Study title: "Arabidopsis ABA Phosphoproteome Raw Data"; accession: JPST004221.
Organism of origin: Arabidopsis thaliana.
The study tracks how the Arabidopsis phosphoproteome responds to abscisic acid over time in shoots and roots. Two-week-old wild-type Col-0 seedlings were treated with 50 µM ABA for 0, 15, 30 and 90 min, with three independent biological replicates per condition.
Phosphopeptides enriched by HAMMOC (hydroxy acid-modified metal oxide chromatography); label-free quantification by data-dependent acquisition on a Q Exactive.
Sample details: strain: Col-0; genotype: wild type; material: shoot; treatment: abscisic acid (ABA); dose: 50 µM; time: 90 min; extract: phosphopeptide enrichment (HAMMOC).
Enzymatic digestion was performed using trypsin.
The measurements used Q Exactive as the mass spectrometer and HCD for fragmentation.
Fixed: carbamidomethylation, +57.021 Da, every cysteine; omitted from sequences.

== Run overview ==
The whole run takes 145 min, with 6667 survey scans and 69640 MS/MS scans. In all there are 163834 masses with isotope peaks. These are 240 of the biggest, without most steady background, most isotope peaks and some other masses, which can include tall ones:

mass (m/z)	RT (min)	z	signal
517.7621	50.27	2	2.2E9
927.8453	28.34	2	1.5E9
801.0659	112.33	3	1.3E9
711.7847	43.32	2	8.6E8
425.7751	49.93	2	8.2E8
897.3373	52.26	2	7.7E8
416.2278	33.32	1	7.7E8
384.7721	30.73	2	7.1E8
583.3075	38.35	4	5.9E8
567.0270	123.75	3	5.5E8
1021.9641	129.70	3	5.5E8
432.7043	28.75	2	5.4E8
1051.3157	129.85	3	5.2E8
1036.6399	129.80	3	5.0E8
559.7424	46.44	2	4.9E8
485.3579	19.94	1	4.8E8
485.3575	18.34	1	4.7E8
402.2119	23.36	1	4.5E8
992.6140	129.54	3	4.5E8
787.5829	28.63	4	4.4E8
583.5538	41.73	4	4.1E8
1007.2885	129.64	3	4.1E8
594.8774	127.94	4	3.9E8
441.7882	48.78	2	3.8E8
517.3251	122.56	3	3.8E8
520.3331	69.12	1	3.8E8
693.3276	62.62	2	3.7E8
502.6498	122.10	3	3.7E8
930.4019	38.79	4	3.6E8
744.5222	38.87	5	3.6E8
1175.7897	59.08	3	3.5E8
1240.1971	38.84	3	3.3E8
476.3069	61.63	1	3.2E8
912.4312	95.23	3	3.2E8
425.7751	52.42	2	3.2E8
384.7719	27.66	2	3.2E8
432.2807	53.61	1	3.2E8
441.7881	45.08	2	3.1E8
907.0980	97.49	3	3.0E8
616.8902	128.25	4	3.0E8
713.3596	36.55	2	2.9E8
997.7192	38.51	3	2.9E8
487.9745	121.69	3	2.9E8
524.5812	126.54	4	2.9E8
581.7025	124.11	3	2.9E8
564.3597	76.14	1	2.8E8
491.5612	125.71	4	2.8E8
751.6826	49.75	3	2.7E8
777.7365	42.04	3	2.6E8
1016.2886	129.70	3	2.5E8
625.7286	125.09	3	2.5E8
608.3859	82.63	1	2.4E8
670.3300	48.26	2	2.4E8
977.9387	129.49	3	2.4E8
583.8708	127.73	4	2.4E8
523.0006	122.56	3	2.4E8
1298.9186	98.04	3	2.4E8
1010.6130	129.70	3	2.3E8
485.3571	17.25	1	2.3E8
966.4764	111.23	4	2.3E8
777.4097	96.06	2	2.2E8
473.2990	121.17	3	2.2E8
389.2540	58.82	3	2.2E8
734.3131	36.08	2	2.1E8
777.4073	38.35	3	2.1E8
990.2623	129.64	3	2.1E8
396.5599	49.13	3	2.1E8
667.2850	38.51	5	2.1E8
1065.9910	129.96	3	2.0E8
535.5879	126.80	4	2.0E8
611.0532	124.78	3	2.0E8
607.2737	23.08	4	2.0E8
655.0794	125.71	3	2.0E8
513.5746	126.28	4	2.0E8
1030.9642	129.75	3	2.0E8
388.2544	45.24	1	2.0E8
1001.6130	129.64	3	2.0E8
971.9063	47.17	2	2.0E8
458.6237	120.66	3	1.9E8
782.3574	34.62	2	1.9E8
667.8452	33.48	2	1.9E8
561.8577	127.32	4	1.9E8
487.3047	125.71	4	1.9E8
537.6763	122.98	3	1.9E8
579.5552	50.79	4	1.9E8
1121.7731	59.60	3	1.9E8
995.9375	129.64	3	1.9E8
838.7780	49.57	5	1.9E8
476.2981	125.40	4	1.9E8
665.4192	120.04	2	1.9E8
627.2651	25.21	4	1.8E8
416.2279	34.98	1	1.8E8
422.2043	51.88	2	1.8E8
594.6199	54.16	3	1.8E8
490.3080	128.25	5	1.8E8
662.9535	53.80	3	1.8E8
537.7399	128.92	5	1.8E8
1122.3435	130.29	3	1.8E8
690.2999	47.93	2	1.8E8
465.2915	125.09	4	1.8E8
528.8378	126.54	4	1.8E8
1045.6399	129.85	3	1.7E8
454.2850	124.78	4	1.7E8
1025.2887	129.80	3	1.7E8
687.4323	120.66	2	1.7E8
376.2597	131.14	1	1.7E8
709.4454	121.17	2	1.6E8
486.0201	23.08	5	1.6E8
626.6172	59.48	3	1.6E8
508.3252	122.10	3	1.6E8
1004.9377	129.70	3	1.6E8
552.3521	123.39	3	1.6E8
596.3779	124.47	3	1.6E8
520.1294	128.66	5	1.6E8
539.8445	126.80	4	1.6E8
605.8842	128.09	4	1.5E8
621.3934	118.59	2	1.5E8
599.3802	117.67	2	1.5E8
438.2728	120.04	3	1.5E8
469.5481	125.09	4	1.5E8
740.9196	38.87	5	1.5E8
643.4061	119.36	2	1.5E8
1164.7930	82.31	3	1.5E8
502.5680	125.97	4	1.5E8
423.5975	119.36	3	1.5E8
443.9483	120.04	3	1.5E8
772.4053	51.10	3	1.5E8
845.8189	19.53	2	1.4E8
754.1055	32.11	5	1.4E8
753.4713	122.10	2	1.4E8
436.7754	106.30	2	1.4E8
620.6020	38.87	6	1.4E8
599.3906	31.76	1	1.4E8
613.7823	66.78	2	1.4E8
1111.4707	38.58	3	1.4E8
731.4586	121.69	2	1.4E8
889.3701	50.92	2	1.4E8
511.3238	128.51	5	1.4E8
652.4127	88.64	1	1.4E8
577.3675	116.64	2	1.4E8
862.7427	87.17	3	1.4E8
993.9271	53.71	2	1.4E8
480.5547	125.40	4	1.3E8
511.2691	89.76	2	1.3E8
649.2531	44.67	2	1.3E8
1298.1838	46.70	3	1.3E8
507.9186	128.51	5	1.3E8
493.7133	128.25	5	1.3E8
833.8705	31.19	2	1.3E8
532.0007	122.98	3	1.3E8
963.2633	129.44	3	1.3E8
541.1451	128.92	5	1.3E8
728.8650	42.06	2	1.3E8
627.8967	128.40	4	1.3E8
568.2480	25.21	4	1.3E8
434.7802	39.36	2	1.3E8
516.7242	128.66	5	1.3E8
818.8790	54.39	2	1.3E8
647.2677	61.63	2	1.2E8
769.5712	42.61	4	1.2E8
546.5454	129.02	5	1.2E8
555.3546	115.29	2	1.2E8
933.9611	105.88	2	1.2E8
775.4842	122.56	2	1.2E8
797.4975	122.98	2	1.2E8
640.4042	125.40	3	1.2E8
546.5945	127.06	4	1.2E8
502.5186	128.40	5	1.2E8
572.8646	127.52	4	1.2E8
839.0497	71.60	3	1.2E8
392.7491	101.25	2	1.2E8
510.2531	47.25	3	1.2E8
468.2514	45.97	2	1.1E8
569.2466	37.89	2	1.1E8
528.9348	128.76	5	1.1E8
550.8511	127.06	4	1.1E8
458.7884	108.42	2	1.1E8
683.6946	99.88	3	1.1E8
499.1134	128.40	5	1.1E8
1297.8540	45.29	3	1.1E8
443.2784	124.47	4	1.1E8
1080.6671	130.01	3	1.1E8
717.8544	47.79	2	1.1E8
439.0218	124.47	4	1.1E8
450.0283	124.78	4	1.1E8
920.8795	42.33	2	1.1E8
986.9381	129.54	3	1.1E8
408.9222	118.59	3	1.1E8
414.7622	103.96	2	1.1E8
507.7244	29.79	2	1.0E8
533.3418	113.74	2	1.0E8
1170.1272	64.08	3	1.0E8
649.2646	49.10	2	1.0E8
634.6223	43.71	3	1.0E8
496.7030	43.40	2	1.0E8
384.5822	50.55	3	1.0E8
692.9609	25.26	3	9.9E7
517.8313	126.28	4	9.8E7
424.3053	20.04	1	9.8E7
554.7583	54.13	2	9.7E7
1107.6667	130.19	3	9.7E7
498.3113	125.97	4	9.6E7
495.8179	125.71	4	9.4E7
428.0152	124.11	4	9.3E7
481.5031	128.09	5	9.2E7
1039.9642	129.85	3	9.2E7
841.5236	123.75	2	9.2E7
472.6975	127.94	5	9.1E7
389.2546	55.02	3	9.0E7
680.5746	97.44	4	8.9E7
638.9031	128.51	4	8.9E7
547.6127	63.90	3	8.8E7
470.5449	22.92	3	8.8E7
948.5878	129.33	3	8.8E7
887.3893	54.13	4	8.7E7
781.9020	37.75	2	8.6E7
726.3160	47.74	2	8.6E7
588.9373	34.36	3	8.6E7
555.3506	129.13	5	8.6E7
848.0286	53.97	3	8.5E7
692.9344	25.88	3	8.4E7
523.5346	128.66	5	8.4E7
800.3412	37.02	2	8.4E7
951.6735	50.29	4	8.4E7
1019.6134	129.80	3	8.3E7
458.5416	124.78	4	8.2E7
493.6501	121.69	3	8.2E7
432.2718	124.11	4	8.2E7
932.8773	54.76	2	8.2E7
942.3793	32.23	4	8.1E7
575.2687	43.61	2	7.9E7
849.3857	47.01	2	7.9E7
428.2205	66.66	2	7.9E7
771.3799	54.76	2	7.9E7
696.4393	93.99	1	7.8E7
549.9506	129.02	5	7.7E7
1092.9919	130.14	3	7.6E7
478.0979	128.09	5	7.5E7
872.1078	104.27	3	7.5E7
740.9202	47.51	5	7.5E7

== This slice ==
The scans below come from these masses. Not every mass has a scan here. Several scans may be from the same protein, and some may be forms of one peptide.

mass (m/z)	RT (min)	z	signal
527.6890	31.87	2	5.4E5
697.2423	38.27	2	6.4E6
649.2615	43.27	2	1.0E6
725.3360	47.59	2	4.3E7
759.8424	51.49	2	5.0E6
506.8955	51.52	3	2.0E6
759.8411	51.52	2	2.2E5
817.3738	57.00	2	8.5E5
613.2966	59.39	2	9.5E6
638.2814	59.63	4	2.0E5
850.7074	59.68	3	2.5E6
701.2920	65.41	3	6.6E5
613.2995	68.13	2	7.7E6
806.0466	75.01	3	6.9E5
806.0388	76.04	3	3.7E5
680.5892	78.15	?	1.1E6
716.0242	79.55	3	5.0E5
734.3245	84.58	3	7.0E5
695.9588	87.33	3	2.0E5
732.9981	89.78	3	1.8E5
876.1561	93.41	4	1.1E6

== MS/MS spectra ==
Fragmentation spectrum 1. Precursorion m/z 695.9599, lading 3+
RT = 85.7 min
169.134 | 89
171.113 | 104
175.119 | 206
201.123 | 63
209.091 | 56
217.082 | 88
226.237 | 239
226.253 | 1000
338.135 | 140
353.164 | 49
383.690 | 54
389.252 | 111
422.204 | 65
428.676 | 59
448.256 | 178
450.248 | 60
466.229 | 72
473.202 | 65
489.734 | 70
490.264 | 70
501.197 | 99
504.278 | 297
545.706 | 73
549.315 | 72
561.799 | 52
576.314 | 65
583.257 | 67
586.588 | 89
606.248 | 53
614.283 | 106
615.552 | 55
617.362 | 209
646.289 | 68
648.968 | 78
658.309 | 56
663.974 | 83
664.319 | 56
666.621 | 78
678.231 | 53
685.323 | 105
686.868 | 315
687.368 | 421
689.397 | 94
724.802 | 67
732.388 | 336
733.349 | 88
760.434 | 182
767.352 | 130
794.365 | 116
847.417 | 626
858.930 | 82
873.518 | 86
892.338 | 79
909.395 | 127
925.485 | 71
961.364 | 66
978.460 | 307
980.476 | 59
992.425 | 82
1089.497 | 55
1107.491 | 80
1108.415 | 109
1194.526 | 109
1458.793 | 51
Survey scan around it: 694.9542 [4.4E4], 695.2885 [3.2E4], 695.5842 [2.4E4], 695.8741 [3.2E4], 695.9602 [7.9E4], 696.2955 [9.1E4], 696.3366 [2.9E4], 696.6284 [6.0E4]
Best candidate: AVGS[+79.9663]HCSLSEMDDLDLTR
Match confidence: 0.55
Alternatives: AVGSHCS[+79.9663]LSEMDDLDLTR, 0.45
Positional isomers that this scan does not fully resolve.
Ions assigned (first sequence): b2 = 171.113, y1 = 175.119, y3 = 389.252, y8^2 = 489.734, y4 = 504.278, b10-H2O^2 = 545.706, y5 = 617.362, y6 = 732.388, b8-H3PO4 = 794.365, y7 = 847.417, b8 = 892.338, y16-H3PO4^2 = 909.395, b9-H2O = 961.364, y8 = 978.460, y9-H2O = 1089.497, y9 = 1107.491, b10 = 1108.415, y10 = 1194.526
Likely also present: QPEYLAIQPFGK (2+), giving y4 = 448.256, y5 = 576.314, y6 = 689.397, y7 = 760.434, y8 = 873.518

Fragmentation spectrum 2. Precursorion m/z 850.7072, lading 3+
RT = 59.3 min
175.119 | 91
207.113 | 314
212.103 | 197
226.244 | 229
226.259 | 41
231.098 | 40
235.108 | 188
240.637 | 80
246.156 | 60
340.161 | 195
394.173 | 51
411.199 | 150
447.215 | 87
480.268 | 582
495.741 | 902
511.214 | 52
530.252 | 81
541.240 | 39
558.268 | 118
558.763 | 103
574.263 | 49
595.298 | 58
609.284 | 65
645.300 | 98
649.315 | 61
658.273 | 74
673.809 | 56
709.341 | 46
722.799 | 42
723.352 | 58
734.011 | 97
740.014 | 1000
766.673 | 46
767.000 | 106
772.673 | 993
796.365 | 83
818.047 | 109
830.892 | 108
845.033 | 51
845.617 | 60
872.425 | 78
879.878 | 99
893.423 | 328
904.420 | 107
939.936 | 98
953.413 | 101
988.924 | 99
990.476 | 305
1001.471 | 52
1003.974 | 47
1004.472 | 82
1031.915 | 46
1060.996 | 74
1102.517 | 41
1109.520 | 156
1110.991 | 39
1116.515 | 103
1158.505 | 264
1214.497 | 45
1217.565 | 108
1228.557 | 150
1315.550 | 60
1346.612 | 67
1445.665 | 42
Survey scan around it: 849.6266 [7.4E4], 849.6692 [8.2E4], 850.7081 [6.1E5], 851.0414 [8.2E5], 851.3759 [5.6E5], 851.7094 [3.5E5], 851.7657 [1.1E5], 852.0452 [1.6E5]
Best candidate: YAPNQAFSQVETGS[+79.9663]PPSNDPHAR
Match confidence: 0.99
Ions assigned: y1 = 175.119, a2 = 207.113, internal PN = 212.103, internal ET = 231.098, b2 = 235.108, y4^2 = 240.637, y2 = 246.156, internal PNQ = 340.161, internal APNQ = 411.199, y8^2 = 447.215, y4 = 480.268, y9^2 = 495.741, internal PPSND = 511.214, y10-H3PO4^2 = 530.252, internal PNQAF = 558.268, y11-H3PO4^2 = 558.763, b5 = 574.263, y5 = 595.298, y12-H3PO4^2 = 609.284, b6 = 645.300, y12^2 = 658.273, y13-H3PO4^2 = 673.809, y6 = 709.341, y13^2 = 722.799, y21^3 = 772.673, y7 = 796.365, prec-H3PO4^3 = 818.047, y16-H3PO4^2 = 830.892, prec-NH3^3 = 845.033, y16^2 = 879.878, y8 = 893.423, y17-H3PO4^2 = 904.420, y18-H3PO4^2 = 939.936, y17^2 = 953.413, y18^2 = 988.924, y9 = 990.476, y19-H3PO4^2 = 1003.974, y19-H3PO4^2 M+1 = 1004.472, y20-H3PO4^2 = 1060.996, y21-H3PO4^2 = 1109.520, y11-H3PO4 = 1116.515, y21^2 = 1158.505, y11 = 1214.497, b11-H2O = 1217.565, y12 = 1315.550, y13-H3PO4 = 1346.612, y14-H3PO4 = 1445.665

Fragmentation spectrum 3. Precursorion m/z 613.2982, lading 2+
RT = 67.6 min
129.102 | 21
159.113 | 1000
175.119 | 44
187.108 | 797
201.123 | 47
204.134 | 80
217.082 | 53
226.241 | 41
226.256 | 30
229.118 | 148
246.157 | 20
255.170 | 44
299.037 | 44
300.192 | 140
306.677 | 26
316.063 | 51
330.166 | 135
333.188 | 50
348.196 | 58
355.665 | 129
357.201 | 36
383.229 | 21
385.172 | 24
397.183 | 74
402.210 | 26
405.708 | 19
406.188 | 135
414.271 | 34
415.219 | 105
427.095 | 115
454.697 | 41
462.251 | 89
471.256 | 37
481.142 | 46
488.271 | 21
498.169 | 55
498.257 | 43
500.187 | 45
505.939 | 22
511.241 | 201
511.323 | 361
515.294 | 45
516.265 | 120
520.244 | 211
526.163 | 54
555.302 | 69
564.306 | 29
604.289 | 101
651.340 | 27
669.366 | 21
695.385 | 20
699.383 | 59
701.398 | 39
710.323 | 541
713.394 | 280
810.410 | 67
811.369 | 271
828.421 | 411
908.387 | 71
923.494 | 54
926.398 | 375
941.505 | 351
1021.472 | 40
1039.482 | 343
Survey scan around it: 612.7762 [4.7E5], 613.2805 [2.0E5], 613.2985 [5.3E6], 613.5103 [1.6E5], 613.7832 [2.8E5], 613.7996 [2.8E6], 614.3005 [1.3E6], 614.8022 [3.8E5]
Best candidate: SVLDTPLS[+79.9663]SAR
Match confidence: 0.95
Ions assigned: a2 = 159.113, y1 = 175.119, b2 = 187.108, internal LD-CO = 201.123, internal DT = 217.082, internal LD = 229.118, y2 = 246.157, b3 = 300.192, y6-H3PO4^2 = 306.677, internal LDT = 330.166, y3 = 333.188, y6^2 = 355.665, y7-H3PO4^2 = 357.201, y7-H2O^2 = 397.183, y4-H3PO4 = 402.210, y7^2 = 406.188, b4 = 415.219, y8-H2O^2 = 454.697, y9-H3PO4^2 = 471.256, a5 = 488.271, b5-H2O = 498.257, y4 = 500.187, y9-H2O^2 = 511.241, y5-H3PO4 = 515.294, b5 = 516.265, y9^2 = 520.244, prec-H3PO4^2 = 564.306, prec-H2O^2 = 604.289, y6 = 710.323, y7-H3PO4 = 713.394, y7 = 811.369, y8-H3PO4 = 828.421, y8-H2O = 908.387, y8 = 926.398, y9-H3PO4 = 941.505, y9-H2O = 1021.472, y9 = 1039.482

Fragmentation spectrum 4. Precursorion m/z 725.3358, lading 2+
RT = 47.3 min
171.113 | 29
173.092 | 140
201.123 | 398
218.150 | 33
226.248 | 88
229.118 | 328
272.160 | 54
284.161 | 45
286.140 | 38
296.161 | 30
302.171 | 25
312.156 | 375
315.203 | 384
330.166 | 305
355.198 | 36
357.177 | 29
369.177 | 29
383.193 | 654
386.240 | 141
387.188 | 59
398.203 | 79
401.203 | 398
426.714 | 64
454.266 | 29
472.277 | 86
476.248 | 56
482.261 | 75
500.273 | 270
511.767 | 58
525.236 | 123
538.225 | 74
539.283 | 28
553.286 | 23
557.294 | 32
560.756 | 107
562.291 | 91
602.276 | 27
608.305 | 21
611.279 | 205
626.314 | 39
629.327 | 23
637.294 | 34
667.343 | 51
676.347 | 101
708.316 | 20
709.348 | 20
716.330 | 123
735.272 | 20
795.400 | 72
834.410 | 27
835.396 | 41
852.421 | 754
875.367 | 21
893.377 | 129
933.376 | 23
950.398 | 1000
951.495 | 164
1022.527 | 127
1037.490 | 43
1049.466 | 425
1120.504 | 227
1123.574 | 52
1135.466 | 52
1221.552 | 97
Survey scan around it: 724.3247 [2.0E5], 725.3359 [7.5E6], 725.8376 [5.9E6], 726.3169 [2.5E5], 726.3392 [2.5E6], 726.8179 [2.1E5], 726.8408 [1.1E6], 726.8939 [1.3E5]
Best candidate: DLTAVGS[+79.9663]PENAPAK
Match confidence: 0.99
Ions assigned: internal AV = 171.113, internal TA = 173.092, a2 = 201.123, y2 = 218.150, b2 = 229.118, internal TAV = 272.160, a3 = 302.171, b3-H2O = 312.156, y3 = 315.203, b3 = 330.166, b4-H2O = 383.193, y4 = 386.240, y8-H3PO4^2 = 398.203, b4 = 401.203, y9-H3PO4^2 = 426.714, a5 = 472.277, y10-H3PO4^2 = 476.248, b5-H2O = 482.261, b5 = 500.273, y11-H3PO4^2 = 511.767, y10^2 = 525.236, b6-H2O = 539.283, b6 = 557.294, y11^2 = 560.756, y12-H3PO4^2 = 562.291, y12-H2O^2 = 602.276, y12^2 = 611.279, b7-H3PO4 = 626.314, y6 = 629.327, prec-H3PO4^2 = 676.347, y7-NH3 = 709.348, prec-H2O^2 = 716.330, y8-H3PO4 = 795.400, y8-H2O = 875.367, y8 = 893.377, y9-NH3 = 933.376, y10-H3PO4 = 951.495, y11-H3PO4 = 1022.527, b11-H3PO4 = 1037.490, y10 = 1049.466, y11 = 1120.504, y12-H3PO4 = 1123.574, b11 = 1135.466, y12 = 1221.552

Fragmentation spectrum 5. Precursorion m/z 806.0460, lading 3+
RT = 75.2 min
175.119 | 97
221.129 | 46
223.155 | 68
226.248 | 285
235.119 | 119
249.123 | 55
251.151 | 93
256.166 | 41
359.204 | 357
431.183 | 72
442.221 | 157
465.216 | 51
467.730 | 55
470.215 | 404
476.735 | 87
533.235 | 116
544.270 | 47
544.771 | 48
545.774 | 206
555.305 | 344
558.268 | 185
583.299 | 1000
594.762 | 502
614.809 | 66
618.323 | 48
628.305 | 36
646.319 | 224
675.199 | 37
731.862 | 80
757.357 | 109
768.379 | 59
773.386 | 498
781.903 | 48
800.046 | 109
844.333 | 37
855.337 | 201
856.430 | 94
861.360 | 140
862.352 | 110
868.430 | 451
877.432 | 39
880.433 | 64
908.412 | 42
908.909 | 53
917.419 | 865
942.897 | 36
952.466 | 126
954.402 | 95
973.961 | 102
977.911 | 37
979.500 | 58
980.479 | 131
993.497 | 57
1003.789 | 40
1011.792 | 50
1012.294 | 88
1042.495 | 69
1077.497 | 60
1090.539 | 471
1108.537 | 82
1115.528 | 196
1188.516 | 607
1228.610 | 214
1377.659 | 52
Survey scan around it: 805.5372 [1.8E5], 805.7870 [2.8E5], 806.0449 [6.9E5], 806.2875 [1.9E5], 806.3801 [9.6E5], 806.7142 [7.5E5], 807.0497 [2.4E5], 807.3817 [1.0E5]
Best candidate: FGQHIPGSQYIPHVSQNS[+79.9663]PSR
Match confidence: 0.80
Alternatives: FGQHIPGSQYIPHVS[+79.9663]QNSPSR, 0.15
Positional isomers that this scan does not fully resolve.
Ions assigned (first sequence): y1 = 175.119, internal HI-CO = 223.155, internal PH = 235.119, internal HI = 251.151, y3 = 359.204, a4 = 442.221, b9-H2O^2 = 467.730, b4 = 470.215, b9^2 = 476.735, internal PGSQY = 533.235, y10-H3PO4^2 = 545.774, a5 = 555.305, b10^2 = 558.268, b5 = 583.299, y10^2 = 594.762, b11^2 = 614.809, internal PGSQYI = 646.319, b13^2 = 731.862, y7-H3PO4 = 757.357, prec-H3PO4^3 = 773.386, prec-H2O^3 = 800.046, y7 = 855.337, y8-H3PO4 = 856.430, y16-H3PO4^2 = 868.430, b16-NH3^2 = 880.433, y16-H2O^2 = 908.412, y16-NH3^2 = 908.909, y16^2 = 917.419, b9 = 952.466, y8 = 954.402, y17^2 = 973.961, b18-H3PO4^2 = 980.479, y18^2 = 1042.495, y10-H3PO4 = 1090.539, b10 = 1115.528, y10 = 1188.516, b11 = 1228.610

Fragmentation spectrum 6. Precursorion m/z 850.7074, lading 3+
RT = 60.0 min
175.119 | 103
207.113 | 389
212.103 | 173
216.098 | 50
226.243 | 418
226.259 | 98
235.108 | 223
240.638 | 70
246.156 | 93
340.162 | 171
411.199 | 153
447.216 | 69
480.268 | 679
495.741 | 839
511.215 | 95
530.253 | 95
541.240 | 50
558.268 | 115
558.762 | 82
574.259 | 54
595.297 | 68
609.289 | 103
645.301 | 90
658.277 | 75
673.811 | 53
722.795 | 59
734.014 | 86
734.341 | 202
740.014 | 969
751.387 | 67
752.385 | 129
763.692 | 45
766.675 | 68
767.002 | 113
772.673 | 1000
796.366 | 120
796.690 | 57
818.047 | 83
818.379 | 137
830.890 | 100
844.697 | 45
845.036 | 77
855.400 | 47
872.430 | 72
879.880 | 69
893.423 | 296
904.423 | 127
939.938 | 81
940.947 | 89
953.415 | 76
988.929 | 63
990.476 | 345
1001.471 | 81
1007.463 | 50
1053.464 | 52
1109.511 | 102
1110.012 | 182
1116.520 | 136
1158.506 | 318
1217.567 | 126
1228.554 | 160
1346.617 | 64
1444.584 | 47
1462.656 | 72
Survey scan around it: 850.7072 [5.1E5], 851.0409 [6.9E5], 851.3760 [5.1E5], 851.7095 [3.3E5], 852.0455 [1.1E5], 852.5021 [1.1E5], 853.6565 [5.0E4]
The same precursor as scan 2. Shared peaks include that scan's y9^2, y12^2, y13^2, y16^2, y17^2, y18^2, y21^2 and y21^3.
Best candidate: YAPNQAFSQVETGS[+79.9663]PPSNDPHAR
Match confidence: 0.99
Ions assigned: y1 = 175.119, a2 = 207.113, internal PN = 212.103, internal SQ = 216.098, b2 = 235.108, y4^2 = 240.638, y2 = 246.156, internal PNQ = 340.162, internal APNQ = 411.199, y8^2 = 447.216, y4 = 480.268, y9^2 = 495.741, internal PPSND = 511.215, y10-H3PO4^2 = 530.253, internal PNQAF = 558.268, y11-H3PO4^2 = 558.762, b5 = 574.259, y5 = 595.297, y12-H3PO4^2 = 609.289, b6 = 645.301, y12^2 = 658.277, y13-H3PO4^2 = 673.811, y13^2 = 722.795, y21^3 = 772.673, y7 = 796.366, prec-H3PO4^3 = 818.047, prec-H3PO4^3 M+1 = 818.379, y16-H3PO4^2 = 830.890, prec-H2O^3 = 844.697, prec-NH3^3 = 845.036, y16^2 = 879.880, y8 = 893.423, y17-H3PO4^2 = 904.423, y18-H3PO4^2 = 939.938, y17^2 = 953.415, y18^2 = 988.929, y9 = 990.476, b9 = 1007.463, y21-H3PO4^2 = 1109.511, y21-H3PO4^2 M+1 = 1110.012, y11-H3PO4 = 1116.520, y21^2 = 1158.506, b11-H2O = 1217.567, y13-H3PO4 = 1346.617, y13 = 1444.584, b14-H3PO4 = 1462.656

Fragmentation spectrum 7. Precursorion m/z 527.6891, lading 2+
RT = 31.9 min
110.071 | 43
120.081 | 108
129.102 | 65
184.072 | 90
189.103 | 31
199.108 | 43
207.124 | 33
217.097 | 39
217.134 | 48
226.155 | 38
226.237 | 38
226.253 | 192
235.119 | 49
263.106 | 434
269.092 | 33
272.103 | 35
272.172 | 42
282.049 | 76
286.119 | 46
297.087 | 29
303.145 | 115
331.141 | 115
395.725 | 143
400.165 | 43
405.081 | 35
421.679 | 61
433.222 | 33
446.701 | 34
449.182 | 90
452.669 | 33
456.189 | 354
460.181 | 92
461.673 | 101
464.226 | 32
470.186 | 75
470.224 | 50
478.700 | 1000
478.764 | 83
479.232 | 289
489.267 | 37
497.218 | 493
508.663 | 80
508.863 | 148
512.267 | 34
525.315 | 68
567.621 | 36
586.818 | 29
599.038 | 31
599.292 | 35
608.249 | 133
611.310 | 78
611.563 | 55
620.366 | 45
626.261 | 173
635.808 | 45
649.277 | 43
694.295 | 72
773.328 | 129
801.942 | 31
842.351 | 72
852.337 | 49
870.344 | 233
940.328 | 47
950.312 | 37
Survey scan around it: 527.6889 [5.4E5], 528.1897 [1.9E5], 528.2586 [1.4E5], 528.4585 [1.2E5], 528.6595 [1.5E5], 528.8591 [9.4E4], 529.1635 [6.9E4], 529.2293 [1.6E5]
Best candidate: NS[+79.9663]FEPHPM[+15.9949]
Match confidence: 0.98
Ions assigned: immonium H = 110.071, immonium F = 120.081, b2-H3PO4 = 184.072, y2-CH4SO = 199.108, internal PH-CO = 207.124, internal PH = 235.119, y2 = 263.106, b2 = 282.049, b3-H3PO4 = 331.141, y3 = 400.165, y7-H3PO4^2 = 421.679, y4-CH4SO = 433.222, b4-H3PO4 = 460.181, prec-H3PO4^2 = 478.700, y4 = 497.218, y5-H2O = 608.249, y5 = 626.261, b6-H3PO4 = 694.295, y6 = 773.328, y7-H3PO4 = 842.351, y7 = 940.328

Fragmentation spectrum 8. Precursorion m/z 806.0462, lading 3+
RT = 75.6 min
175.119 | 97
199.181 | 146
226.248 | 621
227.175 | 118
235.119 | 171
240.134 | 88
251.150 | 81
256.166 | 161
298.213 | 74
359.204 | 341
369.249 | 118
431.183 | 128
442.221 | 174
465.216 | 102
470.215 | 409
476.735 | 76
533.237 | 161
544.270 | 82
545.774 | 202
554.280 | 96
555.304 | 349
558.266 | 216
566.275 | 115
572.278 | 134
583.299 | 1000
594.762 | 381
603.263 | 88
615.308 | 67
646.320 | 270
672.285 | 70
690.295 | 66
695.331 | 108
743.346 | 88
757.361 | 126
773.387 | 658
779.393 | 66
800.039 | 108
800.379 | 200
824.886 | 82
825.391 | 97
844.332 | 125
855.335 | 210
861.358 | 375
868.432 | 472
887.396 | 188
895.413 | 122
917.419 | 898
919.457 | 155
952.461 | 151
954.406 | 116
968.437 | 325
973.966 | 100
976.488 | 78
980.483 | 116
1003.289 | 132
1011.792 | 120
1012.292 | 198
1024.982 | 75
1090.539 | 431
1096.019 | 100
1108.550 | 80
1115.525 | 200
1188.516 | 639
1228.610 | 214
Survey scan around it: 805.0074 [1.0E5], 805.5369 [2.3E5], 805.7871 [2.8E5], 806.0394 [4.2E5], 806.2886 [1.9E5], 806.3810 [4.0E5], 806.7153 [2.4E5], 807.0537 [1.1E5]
Best candidate: FGQHIPGSQYIPHVSQNS[+79.9663]PSR
Match confidence: 0.60
Alternatives: FGQHIPGSQYIPHVS[+79.9663]QNSPSR, 0.25
Positional isomers that this scan does not fully resolve.
Ions assigned (first sequence): y1 = 175.119, internal PH = 235.119, internal HI = 251.150, y3 = 359.204, a4 = 442.221, b4 = 470.215, b9^2 = 476.735, internal PGSQY = 533.237, y10-H3PO4^2 = 545.774, a5 = 555.304, b10^2 = 558.266, b5-NH3 = 566.275, b5 = 583.299, y10^2 = 594.762, internal PGSQYI = 646.320, y18^3 = 695.331, y7-H3PO4 = 757.361, prec-H3PO4^3 = 773.387, prec-H2O^3 = 800.039, prec-H2O^3 M+1 = 800.379, y7 = 855.335, y16-H3PO4^2 = 868.432, y16^2 = 917.419, b9 = 952.461, y8 = 954.406, y17^2 = 973.966, b18-H3PO4^2 = 980.483, y10-H3PO4 = 1090.539, b10 = 1115.525, y10 = 1188.516, b11 = 1228.610

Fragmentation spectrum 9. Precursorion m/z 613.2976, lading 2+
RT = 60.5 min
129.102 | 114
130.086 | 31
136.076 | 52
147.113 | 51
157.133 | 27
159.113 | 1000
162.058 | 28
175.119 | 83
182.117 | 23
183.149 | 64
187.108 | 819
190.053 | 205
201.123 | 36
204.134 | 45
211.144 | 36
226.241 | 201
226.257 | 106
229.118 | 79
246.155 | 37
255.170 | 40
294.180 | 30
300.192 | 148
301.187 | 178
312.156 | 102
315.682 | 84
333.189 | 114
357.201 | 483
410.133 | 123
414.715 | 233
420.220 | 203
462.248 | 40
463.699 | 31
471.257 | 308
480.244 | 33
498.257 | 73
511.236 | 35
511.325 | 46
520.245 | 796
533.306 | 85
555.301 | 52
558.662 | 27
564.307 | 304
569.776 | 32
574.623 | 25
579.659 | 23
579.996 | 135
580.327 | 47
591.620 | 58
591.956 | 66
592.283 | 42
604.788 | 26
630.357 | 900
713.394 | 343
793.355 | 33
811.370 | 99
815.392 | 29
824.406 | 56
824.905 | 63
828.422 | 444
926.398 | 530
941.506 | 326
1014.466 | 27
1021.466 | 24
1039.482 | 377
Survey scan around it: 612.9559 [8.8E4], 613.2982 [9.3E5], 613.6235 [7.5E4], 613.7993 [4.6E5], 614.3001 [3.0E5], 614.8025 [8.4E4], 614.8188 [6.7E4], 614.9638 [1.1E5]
Same precursor as scan 3, but 7 min earlier. A modification may sit on another residue here, which would move the fragments between the two sites. Recurring here: that scan's b3, y1, y2, y3, y7, y8, y9 and y9^2.
Best candidate: SVLDT[+79.9663]PLSSAR
Match confidence: 0.99
Ions assigned: a2 = 159.113, y1 = 175.119, internal PL-CO = 183.149, b2 = 187.108, internal LS = 201.123, internal PL = 211.144, internal LD = 229.118, y2 = 246.155, b3 = 300.192, y6^2 = 315.682, y3 = 333.189, y7-H3PO4^2 = 357.201, internal LDT[+79.9663] = 410.133, y8-H3PO4^2 = 414.715, y4 = 420.220, y8^2 = 463.699, y9-H3PO4^2 = 471.257, b5-H3PO4 = 498.257, y9-H2O^2 = 511.236, y9^2 = 520.245, y5 = 533.306, prec-H3PO4^2 = 564.307, y10^2 = 569.776, prec-NH3^2 = 604.788, y6 = 630.357, y7-H3PO4 = 713.394, y7-H2O = 793.355, y7 = 811.370, y8-H3PO4 = 828.422, y8 = 926.398, y9-H3PO4 = 941.506, y9-H2O = 1021.466, y9 = 1039.482

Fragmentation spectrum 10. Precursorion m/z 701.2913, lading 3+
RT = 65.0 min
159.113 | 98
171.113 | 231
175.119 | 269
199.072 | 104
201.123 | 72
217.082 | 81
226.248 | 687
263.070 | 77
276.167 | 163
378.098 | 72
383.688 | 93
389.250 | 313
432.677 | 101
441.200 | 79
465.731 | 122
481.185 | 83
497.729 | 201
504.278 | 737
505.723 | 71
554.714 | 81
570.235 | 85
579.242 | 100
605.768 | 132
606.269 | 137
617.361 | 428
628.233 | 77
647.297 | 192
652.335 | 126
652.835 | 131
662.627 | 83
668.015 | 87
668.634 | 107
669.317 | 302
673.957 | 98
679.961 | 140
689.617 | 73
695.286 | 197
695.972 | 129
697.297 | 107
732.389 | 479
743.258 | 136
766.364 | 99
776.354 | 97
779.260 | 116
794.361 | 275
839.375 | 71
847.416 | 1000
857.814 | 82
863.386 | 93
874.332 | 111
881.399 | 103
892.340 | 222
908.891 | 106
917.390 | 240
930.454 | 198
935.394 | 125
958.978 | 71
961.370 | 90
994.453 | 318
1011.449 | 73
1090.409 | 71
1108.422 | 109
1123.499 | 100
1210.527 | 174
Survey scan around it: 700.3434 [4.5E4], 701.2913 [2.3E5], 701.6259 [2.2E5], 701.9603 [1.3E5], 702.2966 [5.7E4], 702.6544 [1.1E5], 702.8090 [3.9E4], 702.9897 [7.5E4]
Best candidate: AVGS[+79.9663]HCSLSEM[+15.9949]DDLDLTR
Match confidence: 0.90
Alternatives: AVGSHCS[+79.9663]LSEM[+15.9949]DDLDLTR, 0.10
Positional isomers that this scan does not fully resolve.
Ions assigned (first sequence): b2 = 171.113, y1 = 175.119, internal SE-H2O = 199.072, internal SL = 201.123, internal SE = 217.082, internal M[+15.9949]D = 263.070, y2 = 276.167, internal M[+15.9949]DD = 378.098, y3 = 389.250, b9-H3PO4^2 = 441.200, y8-CH4SO^2 = 465.731, b9-H2O^2 = 481.185, y8^2 = 497.729, y4 = 504.278, b10-H3PO4^2 = 505.723, b10^2 = 554.714, b11-H3PO4^2 = 579.242, y10^2 = 605.768, y10^2 M+1 = 606.269, y5 = 617.361, b11^2 = 628.233, prec-H3PO4^3 = 668.634, prec-CH4SO^3 = 679.961, prec-H2O^3 = 695.286, y6 = 732.389, b13^2 = 743.258, b7 = 779.260, b8-H3PO4 = 794.361, y7 = 847.416, b8-H2O = 874.332, b9-H3PO4 = 881.399, b8 = 892.340, y16-H3PO4^2 = 917.390, y8-CH4SO = 930.454, b9-H2O = 961.370, y8 = 994.453, b10-H2O = 1090.409, b10 = 1108.422, y9 = 1123.499, y10 = 1210.527

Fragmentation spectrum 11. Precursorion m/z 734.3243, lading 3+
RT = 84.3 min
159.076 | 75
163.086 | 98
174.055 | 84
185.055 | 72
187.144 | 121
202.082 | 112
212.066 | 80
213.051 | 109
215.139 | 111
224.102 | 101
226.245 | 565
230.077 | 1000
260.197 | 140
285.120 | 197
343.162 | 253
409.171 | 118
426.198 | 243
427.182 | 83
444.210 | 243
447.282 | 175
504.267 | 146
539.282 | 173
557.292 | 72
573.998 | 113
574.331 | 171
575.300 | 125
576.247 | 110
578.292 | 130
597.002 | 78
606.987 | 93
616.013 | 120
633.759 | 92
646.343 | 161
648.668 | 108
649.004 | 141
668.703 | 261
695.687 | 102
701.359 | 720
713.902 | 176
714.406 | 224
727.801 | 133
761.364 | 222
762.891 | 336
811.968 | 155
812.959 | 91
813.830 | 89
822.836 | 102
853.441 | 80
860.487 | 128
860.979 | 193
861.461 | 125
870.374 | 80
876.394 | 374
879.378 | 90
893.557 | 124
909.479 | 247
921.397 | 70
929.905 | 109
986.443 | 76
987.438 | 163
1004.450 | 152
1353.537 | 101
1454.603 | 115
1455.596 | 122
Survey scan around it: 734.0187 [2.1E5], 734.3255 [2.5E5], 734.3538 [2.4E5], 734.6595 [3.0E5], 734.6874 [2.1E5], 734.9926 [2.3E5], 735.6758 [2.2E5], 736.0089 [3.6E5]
Best candidate: DNLTLW[+3.9949]TSDM[+15.9949]QDDAADEIK
Match confidence: 0.90
Ions assigned: internal LT-CO = 187.144, a2 = 202.082, b2-H2O = 212.066, b2-NH3 = 213.051, internal LT = 215.139, b2 = 230.077, y2 = 260.197, b3 = 343.162, b4-H2O = 426.198, b4-NH3 = 427.182, b4 = 444.210, y4 = 504.267, b5-H2O = 539.282, b5 = 557.292, y5 = 575.300, y10^2 = 576.247, y11^2 = 633.759, y6 = 646.343, y13^2 = 727.801, y7 = 761.364, y14-H2O^2 = 813.830, y14^2 = 822.836, y15-H2O^2 = 870.374, y8 = 876.394, y15^2 = 879.378, y16-NH3^2 = 921.397, y16^2 = 929.905, y17^2 = 986.443, y9-NH3 = 987.438, y9 = 1004.450, y12 = 1353.537, y13 = 1454.603, y13 M+1 = 1455.596

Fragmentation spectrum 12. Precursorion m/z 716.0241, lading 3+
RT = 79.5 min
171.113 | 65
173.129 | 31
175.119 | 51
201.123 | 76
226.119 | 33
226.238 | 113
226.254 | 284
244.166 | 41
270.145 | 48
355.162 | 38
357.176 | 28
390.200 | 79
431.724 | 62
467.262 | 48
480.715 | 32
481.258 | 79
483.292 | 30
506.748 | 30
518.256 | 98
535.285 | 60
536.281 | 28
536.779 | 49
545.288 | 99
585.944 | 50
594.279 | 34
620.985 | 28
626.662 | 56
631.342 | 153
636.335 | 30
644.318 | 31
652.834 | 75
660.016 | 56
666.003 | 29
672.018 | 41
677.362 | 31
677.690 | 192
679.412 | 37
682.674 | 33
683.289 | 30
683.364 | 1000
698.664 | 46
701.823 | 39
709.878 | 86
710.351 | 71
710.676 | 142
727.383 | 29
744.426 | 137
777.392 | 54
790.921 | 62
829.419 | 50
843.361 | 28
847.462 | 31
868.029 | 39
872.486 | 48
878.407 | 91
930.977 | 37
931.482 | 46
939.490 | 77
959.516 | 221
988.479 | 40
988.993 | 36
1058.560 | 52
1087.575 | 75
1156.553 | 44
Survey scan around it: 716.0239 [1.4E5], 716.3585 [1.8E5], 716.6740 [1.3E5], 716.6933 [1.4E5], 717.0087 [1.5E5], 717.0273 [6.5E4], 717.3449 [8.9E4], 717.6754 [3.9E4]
Best candidate: AVS[+79.9663]DIKHEVQSQLLQNEK
Match confidence: 0.99
Ions assigned: b2 = 171.113, b4-H3PO4 = 355.162, internal EVQ = 357.176, y3 = 390.200, b8-H3PO4^2 = 431.724, b8^2 = 480.715, b9-H3PO4^2 = 481.258, internal QLLQ = 483.292, y4 = 518.256, y9-H2O^2 = 535.285, b10-H3PO4^2 = 545.288, b10^2 = 594.279, y5 = 631.342, b12-H3PO4^2 = 652.834, prec-H3PO4^3 = 683.364, b12^2 = 701.823, prec-NH3^3 = 710.351, y6 = 744.426, y13^2 = 790.921, y14^2 = 847.462, y7 = 872.486, y16-H3PO4^2 = 939.490, y8 = 959.516, y16^2 = 988.479, y9 = 1087.575

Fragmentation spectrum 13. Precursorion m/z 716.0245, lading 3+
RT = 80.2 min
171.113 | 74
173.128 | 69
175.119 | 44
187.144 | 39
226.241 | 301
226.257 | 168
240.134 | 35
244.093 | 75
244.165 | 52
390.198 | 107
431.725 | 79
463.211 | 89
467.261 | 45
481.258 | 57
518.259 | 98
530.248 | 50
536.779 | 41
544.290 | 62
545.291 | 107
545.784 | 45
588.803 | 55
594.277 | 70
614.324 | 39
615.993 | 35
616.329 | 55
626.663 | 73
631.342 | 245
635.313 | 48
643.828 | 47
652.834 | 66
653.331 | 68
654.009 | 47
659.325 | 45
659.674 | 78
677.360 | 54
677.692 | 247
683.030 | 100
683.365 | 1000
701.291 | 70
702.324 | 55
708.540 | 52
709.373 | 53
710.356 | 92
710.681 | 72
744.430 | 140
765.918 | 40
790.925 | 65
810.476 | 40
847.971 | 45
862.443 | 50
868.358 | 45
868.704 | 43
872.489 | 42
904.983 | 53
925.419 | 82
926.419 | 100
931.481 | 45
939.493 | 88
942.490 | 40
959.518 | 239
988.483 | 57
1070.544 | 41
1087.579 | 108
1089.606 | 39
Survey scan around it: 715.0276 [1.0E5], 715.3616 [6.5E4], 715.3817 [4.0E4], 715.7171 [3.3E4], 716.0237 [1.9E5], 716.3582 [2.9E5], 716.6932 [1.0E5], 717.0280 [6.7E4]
Same precursor as scan 12. Recurring here: scan 12's y4, y5, y6, y7, y8, y9, y13^2 and y16^2.
Best candidate: AVS[+79.9663]DIKHEVQSQLLQNEK
Match confidence: 0.99
Ions assigned: b2 = 171.113, b3-H3PO4 = 240.134, internal NE = 244.093, y3 = 390.198, b8-H3PO4^2 = 431.725, b9-H3PO4^2 = 481.258, y4 = 518.259, b9^2 = 530.248, y9^2 = 544.290, b10-H3PO4^2 = 545.291, b11-H3PO4^2 = 588.803, b10^2 = 594.277, y5 = 631.342, b12-H3PO4^2 = 652.834, b12-H3PO4^2 M+1 = 653.331, y16^3 = 659.325, prec-H3PO4^3 = 683.365, b13-H3PO4^2 = 709.373, prec-NH3^3 = 710.356, y6 = 744.430, b14-H3PO4^2 = 765.918, y13^2 = 790.925, b8-H3PO4 = 862.443, y7 = 872.489, y15^2 = 904.983, y16-H3PO4^2 = 939.493, y8-NH3 = 942.490, y8 = 959.518, y16^2 = 988.483, y9-NH3 = 1070.544, y9 = 1087.579

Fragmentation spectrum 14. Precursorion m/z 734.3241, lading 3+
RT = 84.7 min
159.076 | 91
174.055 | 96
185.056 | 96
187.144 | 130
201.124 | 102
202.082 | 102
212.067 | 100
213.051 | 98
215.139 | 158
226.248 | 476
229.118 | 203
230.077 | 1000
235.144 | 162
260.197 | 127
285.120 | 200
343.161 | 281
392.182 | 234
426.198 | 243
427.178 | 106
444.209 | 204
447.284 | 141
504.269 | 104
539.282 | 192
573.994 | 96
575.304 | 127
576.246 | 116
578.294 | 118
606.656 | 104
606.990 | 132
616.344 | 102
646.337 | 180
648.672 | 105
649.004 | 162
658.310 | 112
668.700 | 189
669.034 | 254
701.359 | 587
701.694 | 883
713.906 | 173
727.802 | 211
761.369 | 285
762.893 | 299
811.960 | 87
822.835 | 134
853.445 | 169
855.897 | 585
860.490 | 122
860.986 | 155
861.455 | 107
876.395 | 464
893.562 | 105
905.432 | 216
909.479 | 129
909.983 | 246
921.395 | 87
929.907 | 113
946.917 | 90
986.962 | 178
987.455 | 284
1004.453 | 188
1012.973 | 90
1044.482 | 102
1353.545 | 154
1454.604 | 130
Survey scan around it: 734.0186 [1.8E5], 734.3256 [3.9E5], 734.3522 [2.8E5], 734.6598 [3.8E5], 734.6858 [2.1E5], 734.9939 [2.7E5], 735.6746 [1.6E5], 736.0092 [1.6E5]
The same precursor as scan 11 and at about the same time. Recurring here: scan 11's y8, y9, y10^2, y12, y13, y13^2, y14^2 and y16^2.
Best candidate: DNLTLW[+3.9949]TSDM[+15.9949]QDDAADEIK
Match confidence: 0.90
Ions assigned: a2 = 202.082, b2-H2O = 212.067, b2-NH3 = 213.051, b2 = 230.077, y2 = 260.197, b3 = 343.161, b4-H2O = 426.198, b4 = 444.209, y4 = 504.269, b5-H2O = 539.282, y5 = 575.304, y10^2 = 576.246, y6 = 646.337, y13^2 = 727.802, y7 = 761.369, y14^2 = 822.835, y8 = 876.395, y16-NH3^2 = 921.395, y16^2 = 929.907, y9 = 1004.453, y12 = 1353.545, y13 = 1454.604

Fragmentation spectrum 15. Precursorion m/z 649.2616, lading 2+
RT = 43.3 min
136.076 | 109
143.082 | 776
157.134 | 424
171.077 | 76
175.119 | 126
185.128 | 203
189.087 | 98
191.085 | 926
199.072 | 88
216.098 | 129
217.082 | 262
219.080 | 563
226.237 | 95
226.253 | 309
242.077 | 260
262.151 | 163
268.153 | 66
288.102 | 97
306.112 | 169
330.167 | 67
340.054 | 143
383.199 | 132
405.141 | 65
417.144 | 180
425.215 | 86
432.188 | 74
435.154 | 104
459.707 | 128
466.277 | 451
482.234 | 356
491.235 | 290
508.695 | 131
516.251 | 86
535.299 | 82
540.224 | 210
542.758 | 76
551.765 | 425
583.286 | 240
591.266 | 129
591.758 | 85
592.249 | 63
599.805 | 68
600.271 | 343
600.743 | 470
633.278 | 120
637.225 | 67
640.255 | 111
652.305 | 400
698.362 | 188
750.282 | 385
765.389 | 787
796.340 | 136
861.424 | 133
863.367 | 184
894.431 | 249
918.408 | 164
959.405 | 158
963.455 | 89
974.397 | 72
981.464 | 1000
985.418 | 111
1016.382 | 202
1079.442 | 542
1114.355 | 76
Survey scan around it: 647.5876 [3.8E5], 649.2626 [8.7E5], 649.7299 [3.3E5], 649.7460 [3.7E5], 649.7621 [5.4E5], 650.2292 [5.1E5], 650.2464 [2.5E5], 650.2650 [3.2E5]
Best candidate: SMSELS[+79.9663]TGYSR
Match confidence: 0.99
Ions assigned: immonium Y = 136.076, y1 = 175.119, internal SE-CO = 189.087, a2 = 191.085, internal SE-H2O = 199.072, internal SE = 217.082, b2 = 219.080, y2 = 262.151, b3-H2O = 288.102, b3 = 306.112, internal SEL = 330.167, y7-H3PO4^2 = 383.199, b4-H2O = 417.144, y3 = 425.215, y7^2 = 432.188, b4 = 435.154, y4 = 482.234, y9-H3PO4^2 = 491.235, y9^2 = 540.224, y5 = 583.286, prec-H3PO4^2 = 600.271, prec-H2O^2 = 640.255, y6-H3PO4 = 652.305, y6 = 750.282, y7-H3PO4 = 765.389, y7 = 863.367, y8-H3PO4 = 894.431, y8-H2O = 974.397, y9-H3PO4 = 981.464, y9 = 1079.442

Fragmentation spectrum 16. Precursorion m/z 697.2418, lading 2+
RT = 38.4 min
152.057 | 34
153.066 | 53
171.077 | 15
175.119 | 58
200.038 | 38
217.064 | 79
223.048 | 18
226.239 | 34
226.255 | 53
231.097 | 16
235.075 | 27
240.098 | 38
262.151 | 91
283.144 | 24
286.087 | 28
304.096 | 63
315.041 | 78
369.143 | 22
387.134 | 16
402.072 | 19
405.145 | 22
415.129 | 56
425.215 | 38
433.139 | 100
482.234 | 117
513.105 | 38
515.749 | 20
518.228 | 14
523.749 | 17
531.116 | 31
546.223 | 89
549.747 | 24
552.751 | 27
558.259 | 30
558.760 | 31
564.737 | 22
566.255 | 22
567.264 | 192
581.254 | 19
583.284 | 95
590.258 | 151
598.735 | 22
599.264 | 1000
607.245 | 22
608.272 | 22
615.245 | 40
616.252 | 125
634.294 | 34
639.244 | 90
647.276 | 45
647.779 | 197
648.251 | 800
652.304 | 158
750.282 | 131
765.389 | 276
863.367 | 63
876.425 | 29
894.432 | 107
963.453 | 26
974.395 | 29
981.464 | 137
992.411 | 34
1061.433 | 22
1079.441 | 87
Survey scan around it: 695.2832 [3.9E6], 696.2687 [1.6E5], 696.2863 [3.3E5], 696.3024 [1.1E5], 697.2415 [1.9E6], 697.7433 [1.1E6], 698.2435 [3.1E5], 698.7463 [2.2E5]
Relative to scan 15, the neutral mass is about 95.96 Da heavier. Recurring here: scan 15's y1, y2, y3, y4, y5, y6, y7 and y9. Moved by the same mass: that scan's b2 to 315.041, b3 to 402.072, b4 to 531.116.
Best candidate: S[+79.9663]M[+15.9949]SELS[+79.9663]TGYSR
Match confidence: 0.98
Ions assigned: y1 = 175.119, b2-H3PO4 = 217.064, internal M[+15.9949]S = 235.075, y2 = 262.151, y5-H2O^2 = 283.144, b3-H3PO4 = 304.096, b2 = 315.041, b3 = 402.072, y3 = 425.215, b4-H3PO4 = 433.139, y4 = 482.234, b4-H2O = 513.105, b4 = 531.116, b5-H3PO4 = 546.223, y5-NH3 = 566.255, y5 = 583.284, prec-H3PO4^2 = 648.251, y6-H3PO4 = 652.304, y6 = 750.282, y7-H3PO4 = 765.389, y7 = 863.367, y8-H3PO4 = 894.432, y8-H2O = 974.395, y9-H3PO4 = 981.464, y8 = 992.411, y9-H2O = 1061.433, y9 = 1079.441

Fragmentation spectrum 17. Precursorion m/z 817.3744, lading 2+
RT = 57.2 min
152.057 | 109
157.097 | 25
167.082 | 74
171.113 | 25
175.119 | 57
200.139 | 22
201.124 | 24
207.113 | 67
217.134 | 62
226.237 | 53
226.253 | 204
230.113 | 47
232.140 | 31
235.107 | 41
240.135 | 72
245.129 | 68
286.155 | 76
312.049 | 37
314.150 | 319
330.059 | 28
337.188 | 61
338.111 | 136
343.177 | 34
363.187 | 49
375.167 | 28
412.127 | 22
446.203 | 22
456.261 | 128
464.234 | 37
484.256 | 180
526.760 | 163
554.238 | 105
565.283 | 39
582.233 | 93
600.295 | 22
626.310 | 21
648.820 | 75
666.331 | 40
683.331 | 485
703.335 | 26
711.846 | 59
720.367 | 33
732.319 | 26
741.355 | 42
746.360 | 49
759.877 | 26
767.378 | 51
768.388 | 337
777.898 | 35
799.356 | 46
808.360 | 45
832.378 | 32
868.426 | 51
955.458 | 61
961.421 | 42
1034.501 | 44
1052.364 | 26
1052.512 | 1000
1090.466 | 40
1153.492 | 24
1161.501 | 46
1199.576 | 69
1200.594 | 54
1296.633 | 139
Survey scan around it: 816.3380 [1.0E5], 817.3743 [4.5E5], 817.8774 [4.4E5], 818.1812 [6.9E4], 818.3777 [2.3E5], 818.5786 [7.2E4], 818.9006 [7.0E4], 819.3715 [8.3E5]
Best candidate: LGS[+79.9663]PFPSTTTTTSEK
Match confidence: 0.99
Ions assigned: b2 = 171.113, internal PF-CO = 217.134, b3-H3PO4 = 240.135, internal PF = 245.129, b4-H3PO4 = 337.188, b3 = 338.111, y3 = 363.187, internal S[+79.9663]PF = 412.127, y4 = 464.234, b5-H3PO4 = 484.256, y10^2 = 526.760, a5 = 554.238, y5 = 565.283, b5 = 582.233, y11^2 = 600.295, y12^2 = 648.820, y6 = 666.331, y13-H3PO4^2 = 683.331, y14-H3PO4^2 = 711.846, y13^2 = 732.319, y7 = 767.378, prec-H3PO4^2 = 768.388, prec-H2O^2 = 808.360, y8 = 868.426, y9 = 955.458, y10-H2O = 1034.501, y10 = 1052.512, y11 = 1199.576, y12 = 1296.633

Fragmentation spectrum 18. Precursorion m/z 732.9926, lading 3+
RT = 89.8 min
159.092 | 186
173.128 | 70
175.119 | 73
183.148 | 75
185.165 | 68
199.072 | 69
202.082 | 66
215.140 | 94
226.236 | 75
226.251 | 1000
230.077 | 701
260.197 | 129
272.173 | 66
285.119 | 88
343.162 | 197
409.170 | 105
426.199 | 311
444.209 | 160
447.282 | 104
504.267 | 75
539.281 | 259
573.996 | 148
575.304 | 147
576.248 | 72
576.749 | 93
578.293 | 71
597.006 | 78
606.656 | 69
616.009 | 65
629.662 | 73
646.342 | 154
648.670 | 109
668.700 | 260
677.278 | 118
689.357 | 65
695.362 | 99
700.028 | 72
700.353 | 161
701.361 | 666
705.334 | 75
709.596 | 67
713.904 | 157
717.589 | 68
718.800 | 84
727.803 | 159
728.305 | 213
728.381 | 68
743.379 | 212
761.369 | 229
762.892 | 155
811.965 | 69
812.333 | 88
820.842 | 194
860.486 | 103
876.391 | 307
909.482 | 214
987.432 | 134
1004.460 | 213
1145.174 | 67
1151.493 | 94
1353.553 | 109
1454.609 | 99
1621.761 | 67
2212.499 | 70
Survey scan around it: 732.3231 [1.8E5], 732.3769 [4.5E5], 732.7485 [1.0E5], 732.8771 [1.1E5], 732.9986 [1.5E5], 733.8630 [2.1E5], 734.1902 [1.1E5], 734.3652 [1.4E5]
Relative to scan 14, the neutral mass is about 3.99 Da lighter. Recurring here: that scan's y6, y7, y8, y9, y10^2, y12, y13 and y13^2. Moved by the same mass, divided by the ion's charge: scan 14's y14^2 to 820.842.
Best candidate: DNLTLWTSDM[+15.9949]QDDAADEIK
Match confidence: 0.99
Ions assigned: immonium W = 159.092, a2 = 202.082, internal LT = 215.140, b2 = 230.077, y2 = 260.197, b3 = 343.162, b4-H2O = 426.199, b4 = 444.209, y4 = 504.267, b5-H2O = 539.281, y5 = 575.304, y10^2 = 576.248, y10^2 M+1 = 576.749, y6 = 646.342, y12^2 = 677.278, y13-H2O^2 = 718.800, y13^2 = 727.803, y13^2 M+1 = 728.305, b6 = 743.379, y7 = 761.369, y14-NH3^2 = 812.333, y14^2 = 820.842, y8 = 876.391, y9-NH3 = 987.432, y9 = 1004.460, y10 = 1151.493, y12 = 1353.553, y13 = 1454.609

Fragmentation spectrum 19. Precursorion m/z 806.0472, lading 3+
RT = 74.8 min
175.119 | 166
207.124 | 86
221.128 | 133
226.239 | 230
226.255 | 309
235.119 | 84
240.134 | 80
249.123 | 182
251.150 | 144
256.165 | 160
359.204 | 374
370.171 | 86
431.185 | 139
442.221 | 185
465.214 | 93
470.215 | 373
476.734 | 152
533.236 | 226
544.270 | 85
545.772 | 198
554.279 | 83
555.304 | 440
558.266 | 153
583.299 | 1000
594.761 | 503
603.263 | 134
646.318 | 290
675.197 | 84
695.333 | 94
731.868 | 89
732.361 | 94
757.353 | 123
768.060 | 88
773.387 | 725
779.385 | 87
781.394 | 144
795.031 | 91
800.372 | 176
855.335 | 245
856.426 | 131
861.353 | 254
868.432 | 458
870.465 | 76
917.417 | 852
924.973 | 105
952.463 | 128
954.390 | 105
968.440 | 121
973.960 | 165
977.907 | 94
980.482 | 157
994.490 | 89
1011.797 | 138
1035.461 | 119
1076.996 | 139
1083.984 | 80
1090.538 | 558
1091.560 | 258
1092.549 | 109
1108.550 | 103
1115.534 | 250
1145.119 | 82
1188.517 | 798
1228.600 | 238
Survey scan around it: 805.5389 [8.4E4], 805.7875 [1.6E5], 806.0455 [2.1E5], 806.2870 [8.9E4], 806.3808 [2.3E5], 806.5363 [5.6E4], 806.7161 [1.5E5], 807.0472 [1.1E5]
Best candidate: FGQHIPGSQYIPHVSQNS[+79.9663]PSR
Match confidence: 0.85
Alternatives: FGQHIPGSQYIPHVS[+79.9663]QNSPSR, 0.05
Positional isomers that this scan does not fully resolve.
Ions assigned (first sequence): y1 = 175.119, internal PH-CO = 207.124, internal PH = 235.119, internal HI = 251.150, y3 = 359.204, internal PGSQ = 370.171, a4 = 442.221, b4 = 470.215, b9^2 = 476.734, internal PGSQY = 533.236, y10-H3PO4^2 = 545.772, a5 = 555.304, b10^2 = 558.266, b5 = 583.299, y10^2 = 594.761, internal PGSQYI = 646.318, y18^3 = 695.333, b13^2 = 731.868, y7-H3PO4 = 757.353, prec-H3PO4^3 = 773.387, b14^2 = 781.394, prec-NH3^3 = 800.372, y7 = 855.335, y8-H3PO4 = 856.426, y16-H3PO4^2 = 868.432, y16^2 = 917.417, y17-H3PO4^2 = 924.973, b9 = 952.463, y17^2 = 973.960, b18-H3PO4^2 = 980.482, y10-H3PO4 = 1090.538, b10 = 1115.534, y10 = 1188.517, b11 = 1228.600

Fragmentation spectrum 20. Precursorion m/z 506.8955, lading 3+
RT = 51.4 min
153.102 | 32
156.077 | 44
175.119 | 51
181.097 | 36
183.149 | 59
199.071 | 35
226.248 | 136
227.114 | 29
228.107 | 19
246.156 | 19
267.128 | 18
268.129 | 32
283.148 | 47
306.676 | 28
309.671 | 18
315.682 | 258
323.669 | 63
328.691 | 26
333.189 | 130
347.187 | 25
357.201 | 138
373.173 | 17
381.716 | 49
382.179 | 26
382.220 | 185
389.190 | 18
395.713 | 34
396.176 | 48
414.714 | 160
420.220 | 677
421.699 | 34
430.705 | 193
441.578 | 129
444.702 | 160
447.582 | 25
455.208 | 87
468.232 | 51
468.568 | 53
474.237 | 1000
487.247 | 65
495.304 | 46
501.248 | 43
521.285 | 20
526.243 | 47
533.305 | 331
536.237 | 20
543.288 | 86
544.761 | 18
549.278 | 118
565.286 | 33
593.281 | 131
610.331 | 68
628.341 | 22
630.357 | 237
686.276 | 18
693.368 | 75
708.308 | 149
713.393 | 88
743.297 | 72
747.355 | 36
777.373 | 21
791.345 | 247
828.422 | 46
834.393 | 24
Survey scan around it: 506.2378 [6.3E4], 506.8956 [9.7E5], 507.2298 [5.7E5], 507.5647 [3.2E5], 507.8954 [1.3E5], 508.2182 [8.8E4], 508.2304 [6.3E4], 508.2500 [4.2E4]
Compared with scan 3, this peptide measures about 293.08 Da heavier. Shared peaks include scan 3's y1, y2 and y3. Shifted by that mass: that scan's b3 to 593.281 (b5 here), b4 to 708.308 (b6 here).
Best candidate: GRS[+79.9663]VLDT[+79.9663]PLSSAR
Match confidence: 0.99
Ions assigned: y1 = 175.119, y2 = 246.156, b3-H3PO4 = 283.148, y6-H2O^2 = 306.676, y6^2 = 315.682, y3 = 333.189, y7-H3PO4^2 = 357.201, b4-H3PO4 = 382.220, b7-H3PO4^2 = 396.176, y8-H3PO4^2 = 414.714, y4 = 420.220, b8-H3PO4^2 = 444.702, prec-H3PO4^3 = 474.237, b5-H3PO4 = 495.304, b9-H3PO4^2 = 501.248, y5 = 533.305, b10-H3PO4^2 = 544.761, a5 = 565.286, b5 = 593.281, b6-H3PO4 = 610.331, y6 = 630.357, b6 = 708.308, y7-H3PO4 = 713.393, b7-H3PO4 = 791.345, y8-H3PO4 = 828.422

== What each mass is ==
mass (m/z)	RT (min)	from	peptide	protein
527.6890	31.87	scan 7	NS[+79.9663]FEPHPM[+15.9949]	CINV1 (or a close relative)
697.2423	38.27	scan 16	S[+79.9663]M[+15.9949]SELS[+79.9663]TGYSR	CINV1
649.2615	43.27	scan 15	SMSELS[+79.9663]TGYSR	CINV1
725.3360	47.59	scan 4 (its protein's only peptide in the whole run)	DLTAVGS[+79.9663]PENAPAK	PFP-BETA1 (rests on one peptide)
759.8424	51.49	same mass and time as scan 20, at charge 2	GRS[+79.9663]VLDT[+79.9663]PLSSAR	CINV1
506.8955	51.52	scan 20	GRS[+79.9663]VLDT[+79.9663]PLSSAR	CINV1
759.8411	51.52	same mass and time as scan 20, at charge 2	GRS[+79.9663]VLDT[+79.9663]PLSSAR	CINV1
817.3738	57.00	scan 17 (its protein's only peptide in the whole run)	LGS[+79.9663]PFPSTTTTTSEK	MBD4 (rests on one peptide)
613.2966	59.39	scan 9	SVLDT[+79.9663]PLSSAR	CINV1
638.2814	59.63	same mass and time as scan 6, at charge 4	YAPNQAFSQVETGS[+79.9663]PPSNDPHAR	YAK1
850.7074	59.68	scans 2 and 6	YAPNQAFSQVETGS[+79.9663]PPSNDPHAR	YAK1
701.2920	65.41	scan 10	AVGS[+79.9663]HCSLSEM[+15.9949]DDLDLTR (site uncertain)	CINV1
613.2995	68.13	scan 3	SVLDTPLS[+79.9663]SAR	CINV1
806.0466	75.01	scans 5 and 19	FGQHIPGSQYIPHVSQNS[+79.9663]PSR (site uncertain)	YAK1
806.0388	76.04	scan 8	FGQHIPGSQYIPHVSQNS[+79.9663]PSR (site uncertain)	YAK1
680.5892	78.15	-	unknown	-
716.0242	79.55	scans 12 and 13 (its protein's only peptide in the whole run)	AVS[+79.9663]DIKHEVQSQLLQNEK	At2g01680 (rests on one peptide)
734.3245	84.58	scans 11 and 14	DNLTLW[+3.9949]TSDM[+15.9949]QDDAADEIK	GRF2
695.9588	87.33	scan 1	AVGS[+79.9663]HCSLSEMDDLDLTR (site uncertain)	CINV1
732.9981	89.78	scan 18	DNLTLWTSDM[+15.9949]QDDAADEIK	GRF2
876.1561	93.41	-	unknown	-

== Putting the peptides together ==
- Scans 1, 3, 7, 9, 10, 15, 16 and 20: 5 peptides of Alkaline/neutral invertase CINV1 (CINV1, Q9LQF2). These scans cover residues 8-25, 44-54 and 64-84 of its 551 residues. 1 of the peptides could also come from a close relative.
- Scans 2, 5, 6, 8 and 19: 2 peptides of Dual specificity protein kinase YAK1 homolog (YAK1, Q8RWH3). These scans cover residues 834-877 of its 956 residues.